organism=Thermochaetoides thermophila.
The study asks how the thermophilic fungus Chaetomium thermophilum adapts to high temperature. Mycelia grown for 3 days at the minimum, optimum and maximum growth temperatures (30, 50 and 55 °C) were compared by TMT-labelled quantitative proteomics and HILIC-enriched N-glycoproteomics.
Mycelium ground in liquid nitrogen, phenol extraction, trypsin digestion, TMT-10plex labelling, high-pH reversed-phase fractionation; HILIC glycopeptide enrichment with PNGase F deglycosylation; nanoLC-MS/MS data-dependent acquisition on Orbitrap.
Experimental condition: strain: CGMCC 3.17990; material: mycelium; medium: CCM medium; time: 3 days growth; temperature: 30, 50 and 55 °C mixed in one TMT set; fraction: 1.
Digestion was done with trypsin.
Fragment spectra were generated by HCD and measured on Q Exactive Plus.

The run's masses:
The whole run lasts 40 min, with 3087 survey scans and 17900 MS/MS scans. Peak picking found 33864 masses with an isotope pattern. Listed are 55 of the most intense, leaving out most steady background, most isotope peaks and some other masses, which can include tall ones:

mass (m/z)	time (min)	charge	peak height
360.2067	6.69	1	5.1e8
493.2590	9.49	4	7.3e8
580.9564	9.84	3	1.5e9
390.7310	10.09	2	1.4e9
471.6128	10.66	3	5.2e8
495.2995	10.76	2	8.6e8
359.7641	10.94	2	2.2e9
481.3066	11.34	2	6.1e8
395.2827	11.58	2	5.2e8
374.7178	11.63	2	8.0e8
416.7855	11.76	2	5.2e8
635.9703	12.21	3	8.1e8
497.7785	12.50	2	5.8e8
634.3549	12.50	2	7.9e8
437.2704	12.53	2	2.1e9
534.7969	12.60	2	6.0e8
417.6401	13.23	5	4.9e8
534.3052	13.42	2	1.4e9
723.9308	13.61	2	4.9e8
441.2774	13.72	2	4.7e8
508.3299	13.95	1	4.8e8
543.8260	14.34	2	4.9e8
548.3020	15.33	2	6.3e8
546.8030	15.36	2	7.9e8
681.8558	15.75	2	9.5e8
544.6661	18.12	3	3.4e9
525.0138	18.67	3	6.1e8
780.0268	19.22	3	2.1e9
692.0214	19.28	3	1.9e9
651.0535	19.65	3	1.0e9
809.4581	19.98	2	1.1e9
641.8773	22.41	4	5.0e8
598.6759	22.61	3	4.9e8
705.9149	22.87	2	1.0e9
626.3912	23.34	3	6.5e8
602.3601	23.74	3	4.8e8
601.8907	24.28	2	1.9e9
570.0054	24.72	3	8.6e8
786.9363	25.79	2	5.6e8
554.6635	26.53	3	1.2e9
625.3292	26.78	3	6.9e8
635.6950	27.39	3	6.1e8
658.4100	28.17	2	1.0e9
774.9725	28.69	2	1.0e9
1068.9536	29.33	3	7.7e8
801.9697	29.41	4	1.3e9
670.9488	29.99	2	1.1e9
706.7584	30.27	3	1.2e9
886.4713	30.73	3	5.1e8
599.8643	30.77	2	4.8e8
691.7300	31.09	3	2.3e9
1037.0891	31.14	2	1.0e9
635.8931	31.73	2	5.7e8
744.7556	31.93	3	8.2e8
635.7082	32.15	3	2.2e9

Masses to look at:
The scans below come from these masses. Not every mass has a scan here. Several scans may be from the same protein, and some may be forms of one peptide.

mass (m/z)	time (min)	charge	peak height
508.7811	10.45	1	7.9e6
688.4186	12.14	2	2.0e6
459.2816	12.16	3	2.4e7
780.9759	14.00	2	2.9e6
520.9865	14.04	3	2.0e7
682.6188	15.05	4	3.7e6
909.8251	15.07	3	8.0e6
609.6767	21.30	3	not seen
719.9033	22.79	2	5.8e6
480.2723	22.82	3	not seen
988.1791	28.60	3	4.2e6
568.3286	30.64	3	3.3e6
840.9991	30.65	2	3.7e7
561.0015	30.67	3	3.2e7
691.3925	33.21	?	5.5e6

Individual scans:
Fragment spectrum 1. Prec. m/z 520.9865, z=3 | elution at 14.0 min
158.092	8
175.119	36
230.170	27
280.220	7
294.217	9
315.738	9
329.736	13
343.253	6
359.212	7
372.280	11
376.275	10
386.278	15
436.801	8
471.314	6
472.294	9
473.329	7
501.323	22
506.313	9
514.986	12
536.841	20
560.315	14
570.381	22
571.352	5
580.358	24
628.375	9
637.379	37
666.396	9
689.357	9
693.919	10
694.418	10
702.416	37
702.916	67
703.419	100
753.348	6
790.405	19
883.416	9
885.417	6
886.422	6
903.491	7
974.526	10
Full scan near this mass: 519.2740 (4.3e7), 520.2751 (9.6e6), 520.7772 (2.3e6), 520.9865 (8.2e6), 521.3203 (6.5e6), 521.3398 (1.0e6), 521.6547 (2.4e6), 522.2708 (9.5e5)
Annotated peaks:
* 175.119 = y1 +R
* 560.315 = y5
* 689.357 = y6 +E
* 790.405 = y7 +T
* 903.491 = y8 +L
* 974.526 = y9 +A
* 294.217 = b1(2+) +(+229.16)-K(+229.16)
* 329.736 = b2(2+) +A
* 386.278 = b3(2+) +L
* 436.801 = b4(2+) +T
* 501.323 = b5(2+) +E
* 536.841 = b6(2+) +A
* 580.358 = b7(2+) +S
* 637.379 = b8(2+) +N
* 693.919 = b9(2+) +L
* 158.092 = y1-NH3
* 571.352 = b7-H2O(2+)
* 628.375 = b8-H2O(2+)
* 514.986 = precursor-H2O(3+)
* 230.170 = intact tag
* 694.418 = b9(2+) iso1
Peptide: (+229.16)-K(+229.16)ALTEASNLR - 99%
Protein: Nuclear segregation protein (Bfr1)-like protein (CTHT_0030150, G0S3P7, Chaetomium thermophilum)

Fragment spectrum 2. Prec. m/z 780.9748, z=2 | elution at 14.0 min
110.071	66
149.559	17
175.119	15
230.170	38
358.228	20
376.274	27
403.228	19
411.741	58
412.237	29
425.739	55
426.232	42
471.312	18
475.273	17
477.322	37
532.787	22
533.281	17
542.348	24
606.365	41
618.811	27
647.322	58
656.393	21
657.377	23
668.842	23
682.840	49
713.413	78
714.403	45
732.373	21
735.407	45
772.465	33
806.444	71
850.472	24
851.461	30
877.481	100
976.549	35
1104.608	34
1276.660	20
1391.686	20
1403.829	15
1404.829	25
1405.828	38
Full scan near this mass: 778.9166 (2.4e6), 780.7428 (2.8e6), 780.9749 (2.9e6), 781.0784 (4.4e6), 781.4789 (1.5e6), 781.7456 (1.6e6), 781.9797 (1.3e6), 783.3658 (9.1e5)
Annotated peaks:
* 175.119 = y1 +R
* 772.465 = precursor-NH3(2+)
* 230.170 = intact tag
Peptide: (+229.16)-K(+229.16)ALTEASNLR - 60%; (+229.16)-AGLAEMARRK(+229.16) - 20%
Protein: Nuclear segregation protein (Bfr1)-like protein (CTHT_0030150, G0S3P7, Chaetomium thermophilum), if the peptide is right

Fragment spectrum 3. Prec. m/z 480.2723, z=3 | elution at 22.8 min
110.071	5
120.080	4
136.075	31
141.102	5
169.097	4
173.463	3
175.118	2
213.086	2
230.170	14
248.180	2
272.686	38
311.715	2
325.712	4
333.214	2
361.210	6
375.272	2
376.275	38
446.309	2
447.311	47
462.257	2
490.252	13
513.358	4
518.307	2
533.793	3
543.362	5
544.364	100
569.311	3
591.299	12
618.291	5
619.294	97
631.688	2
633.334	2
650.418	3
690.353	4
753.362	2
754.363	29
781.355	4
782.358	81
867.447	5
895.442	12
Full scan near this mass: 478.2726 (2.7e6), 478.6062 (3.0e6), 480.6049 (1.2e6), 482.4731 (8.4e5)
Annotated peaks:
* 376.275 = y1 +K(+229.16)
* 447.311 = y2 +A
* 544.364 = y3 +P
* 272.686 = y3(2+)
* 361.210 = b1 +(+229.16)-M
* 490.252 = b2 +E
* 619.294 = b3 +E
* 782.358 = b4 +Y
* 895.442 = b5 +L
* 333.214 = a1
* 462.257 = a2
* 591.299 = a3
* 754.363 = a4
* 867.447 = a5
* 141.102 = internal-PA-CO
* 169.097 = internal-PA
* 136.075 = immonium Y
* 230.170 = intact tag
Peptide: (+229.16)-MEEYLPAK(+229.16) - 99%
Protein: Nuclear segregation protein (Bfr1)-like protein (CTHT_0030150, G0S3P7, Chaetomium thermophilum)

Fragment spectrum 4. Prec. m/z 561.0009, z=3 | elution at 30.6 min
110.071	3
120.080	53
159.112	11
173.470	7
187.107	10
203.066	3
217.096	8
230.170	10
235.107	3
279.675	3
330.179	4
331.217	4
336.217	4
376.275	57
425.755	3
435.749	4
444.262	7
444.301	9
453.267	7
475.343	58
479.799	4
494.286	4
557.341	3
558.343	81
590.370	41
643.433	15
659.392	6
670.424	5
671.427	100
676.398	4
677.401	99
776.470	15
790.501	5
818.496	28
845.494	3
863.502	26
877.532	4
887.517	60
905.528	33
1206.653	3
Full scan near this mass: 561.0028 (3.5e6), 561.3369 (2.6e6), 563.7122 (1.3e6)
Annotated peaks:
* 376.275 = y1 +K(+229.16)
* 475.343 = y2 +V
* 590.370 = y3 +D
* 677.401 = y4 +S
* 776.470 = y5 +V
* 863.502 = y6 +S
* 331.217 = b1 +(+229.16)-T
* 444.301 = b2 +L
* 558.343 = b3 +N
* 671.427 = b4 +L
* 818.496 = b5 +F
* 905.528 = b6 +S
* 1206.653 = b9 +VSD
* 659.392 = y4-H2O
* 845.494 = y6-H2O
* 887.517 = b6-H2O
* 643.433 = a4
* 790.501 = a5
* 877.532 = a6
* 159.112 = internal-SV-CO
* 187.107 = internal-SV
* 203.066 = internal-SD
* 217.096 = internal-FS-H2O
* 235.107 = internal-FS
* 120.080 = immonium F
* 230.170 = intact tag
Peptide: (+229.16)-TLNLFSVSDVK(+229.16) - 99%
Protein: Eukaryotic translation initiation factor 3 subunit B (PRT1, G0RXS6, Chaetomium thermophilum)

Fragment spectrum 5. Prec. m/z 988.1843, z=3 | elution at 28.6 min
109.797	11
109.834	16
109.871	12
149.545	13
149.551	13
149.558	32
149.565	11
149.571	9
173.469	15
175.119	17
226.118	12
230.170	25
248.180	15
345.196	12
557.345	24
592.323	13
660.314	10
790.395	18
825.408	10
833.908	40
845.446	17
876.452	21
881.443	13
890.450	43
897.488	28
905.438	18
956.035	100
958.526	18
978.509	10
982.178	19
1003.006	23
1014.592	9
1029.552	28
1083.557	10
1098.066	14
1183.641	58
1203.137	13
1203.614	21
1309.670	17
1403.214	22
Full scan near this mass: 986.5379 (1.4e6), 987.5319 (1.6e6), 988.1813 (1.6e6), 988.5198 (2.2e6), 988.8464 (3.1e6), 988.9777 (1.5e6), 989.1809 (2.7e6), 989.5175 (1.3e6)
Annotated peaks:
* 175.119 = y1 +R
* 557.345 = y5
* 845.446 = y8 +SSN
* 958.526 = y9 +I
* 1183.641 = y11 +PQ
* 592.323 = y11(2+)
* 1029.552 = y18(2+)
* 1309.670 = y24(2+)
* 345.196 = b1 +(+229.16)-D
* 905.438 = b7
* 660.314 = b10(2+) +REE
* 790.395 = b12(2+) +FL
* 833.908 = b13(2+) +S
* 890.450 = b14(2+) +L
* 1003.006 = b16(2+) +PQ
* 881.443 = b14-H2O(2+)
* 982.178 = precursor-H2O(3+)
* 226.118 = internal-PQ
* 230.170 = intact tag
Peptide: (+229.16)-DSSGTIDREEFLSLPQISSNPLATR - 90%
Protein: Calcineurin subunit B (CTHT_0067720, G0SGV6, Chaetomium thermophilum)

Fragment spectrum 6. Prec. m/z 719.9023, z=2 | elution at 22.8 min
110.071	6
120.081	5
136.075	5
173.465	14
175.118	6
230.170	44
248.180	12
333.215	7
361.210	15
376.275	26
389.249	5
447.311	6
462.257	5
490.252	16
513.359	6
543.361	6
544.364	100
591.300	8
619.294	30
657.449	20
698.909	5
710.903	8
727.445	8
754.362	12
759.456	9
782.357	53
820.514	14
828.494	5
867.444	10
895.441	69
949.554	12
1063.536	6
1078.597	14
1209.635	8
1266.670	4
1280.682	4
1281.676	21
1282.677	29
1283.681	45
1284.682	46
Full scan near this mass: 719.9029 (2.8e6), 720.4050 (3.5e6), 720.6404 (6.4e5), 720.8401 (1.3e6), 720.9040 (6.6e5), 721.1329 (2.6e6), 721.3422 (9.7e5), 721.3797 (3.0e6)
Same neutral mass as scan 3, at another charge and at about the same time. Shared peaks include that scan's b1, b2, b3, b4, b5, y1, y2 and y3.
Annotated peaks:
* 376.275 = y1 +K(+229.16)
* 447.311 = y2 +A
* 544.364 = y3 +P
* 657.449 = y4 +L
* 820.514 = y5 +Y
* 949.554 = y6 +E
* 1078.597 = y7 +E
* 361.210 = b1 +(+229.16)-M
* 490.252 = b2 +E
* 619.294 = b3 +E
* 782.357 = b4 +Y
* 895.441 = b5 +L
* 1063.536 = b7 +PA
* 333.215 = a1
* 462.257 = a2
* 591.300 = a3
* 754.362 = a4
* 867.444 = a5
* 710.903 = precursor-H2O(2+)
* 136.075 = immonium Y
* 230.170 = intact tag
Peptide: (+229.16)-MEEYLPAK(+229.16) - 99%
Protein: Nuclear segregation protein (Bfr1)-like protein (CTHT_0030150, G0S3P7, Chaetomium thermophilum)

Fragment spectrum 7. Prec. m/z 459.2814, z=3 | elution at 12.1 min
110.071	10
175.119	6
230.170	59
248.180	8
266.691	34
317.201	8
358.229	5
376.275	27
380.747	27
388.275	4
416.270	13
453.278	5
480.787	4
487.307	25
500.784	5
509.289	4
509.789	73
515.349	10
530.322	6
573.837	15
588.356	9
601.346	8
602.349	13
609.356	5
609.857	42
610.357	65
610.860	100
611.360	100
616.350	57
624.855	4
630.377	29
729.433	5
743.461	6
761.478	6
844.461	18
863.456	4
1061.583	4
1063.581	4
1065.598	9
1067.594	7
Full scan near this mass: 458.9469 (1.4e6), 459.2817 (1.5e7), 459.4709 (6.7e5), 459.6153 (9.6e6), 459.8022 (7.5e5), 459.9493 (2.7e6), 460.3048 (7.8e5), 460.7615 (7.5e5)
Annotated peaks:
* 376.275 = y1 +K(+229.16)
* 266.691 = y2(2+) +R
* 380.747 = y4(2+) +ID
* 480.787 = y6(2+) +AE
* 530.322 = y7(2+) +V
* 317.201 = b1 +(+229.16)-S
* 416.270 = b2 +V
* 487.307 = b3 +A
* 616.350 = b4 +E
* 729.433 = b5 +I
* 844.461 = b6 +D
* 500.784 = b7(2+) +R
* 515.349 = y2-NH3
* 630.377 = y3-NH3
* 743.461 = y4-NH3
* 388.275 = a2
* 588.356 = a4
* 453.278 = precursor-H2O(3+)
* 230.170 = intact tag
Peptide: (+229.16)-SVAEIDRK(+229.16) - 99%
Protein: Nuclear segregation protein (Bfr1)-like protein (CTHT_0030150, G0S3P7, Chaetomium thermophilum)

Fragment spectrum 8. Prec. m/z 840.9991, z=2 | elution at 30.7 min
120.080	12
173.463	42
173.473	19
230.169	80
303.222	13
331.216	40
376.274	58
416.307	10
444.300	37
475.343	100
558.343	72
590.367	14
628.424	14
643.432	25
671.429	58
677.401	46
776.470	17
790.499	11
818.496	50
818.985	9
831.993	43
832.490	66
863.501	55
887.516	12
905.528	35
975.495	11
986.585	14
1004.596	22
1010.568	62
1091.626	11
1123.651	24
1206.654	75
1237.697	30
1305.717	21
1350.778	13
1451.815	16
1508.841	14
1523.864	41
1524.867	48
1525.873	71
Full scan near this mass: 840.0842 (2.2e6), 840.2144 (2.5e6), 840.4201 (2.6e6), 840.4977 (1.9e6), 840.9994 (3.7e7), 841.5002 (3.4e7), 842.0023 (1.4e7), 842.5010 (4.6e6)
Same neutral mass as scan 4, in a different charge state and at about the same time. Shared peaks include that scan's b6, b9, y1, y2, y3, y4, y5 and y6.
Annotated peaks:
* 376.274 = y1 +K(+229.16)
* 475.343 = y2 +V
* 590.367 = y3 +D
* 677.401 = y4 +S
* 776.470 = y5 +V
* 863.501 = y6 +S
* 1010.568 = y7 +F
* 1123.651 = y8 +L
* 1237.697 = y9 +N
* 1350.778 = y10 +L
* 331.216 = b1 +(+229.16)-T
* 444.300 = b2 +L
* 558.343 = b3 +N
* 671.429 = b4 +L
* 818.496 = b5 +F
* 905.528 = b6 +S
* 1004.596 = b7 +V
* 1091.626 = b8 +S
* 1206.654 = b9 +D
* 1305.717 = b10 +V
* 887.516 = b6-H2O
* 986.585 = b7-H2O
* 303.222 = a1
* 416.307 = a2
* 643.432 = a4
* 790.499 = a5
* 831.993 = precursor-H2O(2+)
* 832.490 = precursor-NH3(2+)
* 120.080 = immonium F
* 230.169 = intact tag
Peptide: (+229.16)-TLNLFSVSDVK(+229.16) - 99%
Protein: Eukaryotic translation initiation factor 3 subunit B (PRT1, G0RXS6, Chaetomium thermophilum)

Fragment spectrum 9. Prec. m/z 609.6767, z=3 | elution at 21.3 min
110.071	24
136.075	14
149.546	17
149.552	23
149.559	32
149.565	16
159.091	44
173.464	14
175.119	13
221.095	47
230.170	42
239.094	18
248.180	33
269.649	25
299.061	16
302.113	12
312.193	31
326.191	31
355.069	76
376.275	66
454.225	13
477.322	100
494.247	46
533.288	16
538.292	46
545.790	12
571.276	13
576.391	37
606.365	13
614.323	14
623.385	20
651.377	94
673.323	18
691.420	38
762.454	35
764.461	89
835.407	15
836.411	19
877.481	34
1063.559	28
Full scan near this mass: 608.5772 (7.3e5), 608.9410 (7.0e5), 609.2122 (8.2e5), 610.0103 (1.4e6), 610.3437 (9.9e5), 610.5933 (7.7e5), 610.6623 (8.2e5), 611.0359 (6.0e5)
Annotated peaks: -
Peptide: unassigned

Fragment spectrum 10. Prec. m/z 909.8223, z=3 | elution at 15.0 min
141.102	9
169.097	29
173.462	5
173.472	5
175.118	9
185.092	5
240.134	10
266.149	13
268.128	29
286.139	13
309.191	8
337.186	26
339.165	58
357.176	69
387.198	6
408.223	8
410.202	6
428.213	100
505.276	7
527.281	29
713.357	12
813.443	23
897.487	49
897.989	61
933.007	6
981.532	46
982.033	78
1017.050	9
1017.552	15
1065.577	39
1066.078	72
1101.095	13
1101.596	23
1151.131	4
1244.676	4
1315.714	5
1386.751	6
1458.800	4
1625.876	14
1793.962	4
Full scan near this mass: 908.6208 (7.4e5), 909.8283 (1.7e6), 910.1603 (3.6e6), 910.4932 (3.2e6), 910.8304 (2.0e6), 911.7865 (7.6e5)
Annotated peaks:
* 175.118 = y1 +R
* 387.198 = y3 +PD
* 713.357 = y6 +PTQ
* 1244.676 = y9 +SSK(+229.16)
* 1315.714 = y10 +A
* 1386.751 = y11 +A
* 1625.876 = y14 +PAA
* 813.443 = y14(2+)
* 1793.962 = y16 +PA
* 897.487 = y16(2+)
* 933.007 = y17(2+) +A
* 981.532 = y18(2+) +P
* 1017.050 = y19(2+) +A
* 1065.577 = y20(2+) +P
* 1101.095 = y21(2+) +A
* 185.092 = b2 +(+42.01)-AA
* 286.139 = b3 +T
* 357.176 = b4 +A
* 428.213 = b5 +A
* 527.281 = b6 +V
* 268.128 = b3-H2O
* 339.165 = b4-H2O
* 410.202 = b5-H2O
* 141.102 = internal-AP-CO
* 169.097 = internal-AP
* 240.134 = internal-APA
* 266.149 = internal-PAP
* 337.186 = internal-APAP
* 408.223 = internal-PAPAA
* 505.276 = internal-PAPAPA
* 897.989 = y16(2+) iso1
* 982.033 = y18(2+) iso1
* 1017.552 = y19(2+) iso1
* 1066.078 = y20(2+) iso1
* 1101.596 = y21(2+) iso1
Peptide: (+42.01)-AATAAVAPAPAPAPAAAASSK(+229.16)PTQPDR - 99%
Protein: Nuclear segregation protein (Bfr1)-like protein (CTHT_0030150, G0S3P7, Chaetomium thermophilum)

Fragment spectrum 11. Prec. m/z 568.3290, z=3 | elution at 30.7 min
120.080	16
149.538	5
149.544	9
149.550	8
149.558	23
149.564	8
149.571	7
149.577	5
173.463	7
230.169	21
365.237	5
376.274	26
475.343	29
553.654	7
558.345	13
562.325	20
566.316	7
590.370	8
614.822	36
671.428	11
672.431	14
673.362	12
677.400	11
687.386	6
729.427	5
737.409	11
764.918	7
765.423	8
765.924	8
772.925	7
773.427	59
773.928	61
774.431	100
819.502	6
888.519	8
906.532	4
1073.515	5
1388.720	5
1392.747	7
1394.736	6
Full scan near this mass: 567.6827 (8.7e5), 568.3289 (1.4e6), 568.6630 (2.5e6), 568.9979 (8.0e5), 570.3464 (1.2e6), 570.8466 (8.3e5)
Annotated peaks: -
Peptide: unidentified

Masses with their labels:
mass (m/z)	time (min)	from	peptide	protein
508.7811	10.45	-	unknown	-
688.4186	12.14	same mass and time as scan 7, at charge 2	(+229.16)-SVAEIDRK(+229.16)	Nuclear segregation protein (Bfr1)-like protein (G0S3P7)
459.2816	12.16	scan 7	(+229.16)-SVAEIDRK(+229.16)	Nuclear segregation protein (Bfr1)-like protein (G0S3P7)
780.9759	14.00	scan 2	(+229.16)-K(+229.16)ALTEASNLR (uncertain)	Nuclear segregation protein (Bfr1)-like protein (G0S3P7), if the peptide is right
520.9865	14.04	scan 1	(+229.16)-K(+229.16)ALTEASNLR	Nuclear segregation protein (Bfr1)-like protein (G0S3P7)
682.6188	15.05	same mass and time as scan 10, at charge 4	(+42.01)-AATAAVAPAPAPAPAAAASSK(+229.16)PTQPDR	Nuclear segregation protein (Bfr1)-like protein (G0S3P7)
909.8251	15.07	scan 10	(+42.01)-AATAAVAPAPAPAPAAAASSK(+229.16)PTQPDR	Nuclear segregation protein (Bfr1)-like protein (G0S3P7)
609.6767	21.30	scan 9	unknown	-
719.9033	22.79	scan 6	(+229.16)-MEEYLPAK(+229.16)	Nuclear segregation protein (Bfr1)-like protein (G0S3P7)
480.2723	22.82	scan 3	(+229.16)-MEEYLPAK(+229.16)	Nuclear segregation protein (Bfr1)-like protein (G0S3P7)
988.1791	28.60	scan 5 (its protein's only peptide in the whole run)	(+229.16)-DSSGTIDREEFLSLPQISSNPLATR	Calcineurin subunit B (G0SGV6) (rests on one peptide)
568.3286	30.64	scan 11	unknown	-
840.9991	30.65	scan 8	(+229.16)-TLNLFSVSDVK(+229.16)	PRT1
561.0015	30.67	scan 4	(+229.16)-TLNLFSVSDVK(+229.16)	PRT1
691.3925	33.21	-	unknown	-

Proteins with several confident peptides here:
- Scans 1, 3, 6, 7 and 10: 4 peptides of Nuclear segregation protein (Bfr1)-like protein (CTHT_0030150, G0S3P7, Chaetomium thermophilum). These scans cover residues 2-28, 126-133, 153-162 and 363-370 of its 506 residues. Scan 2 may belong here too.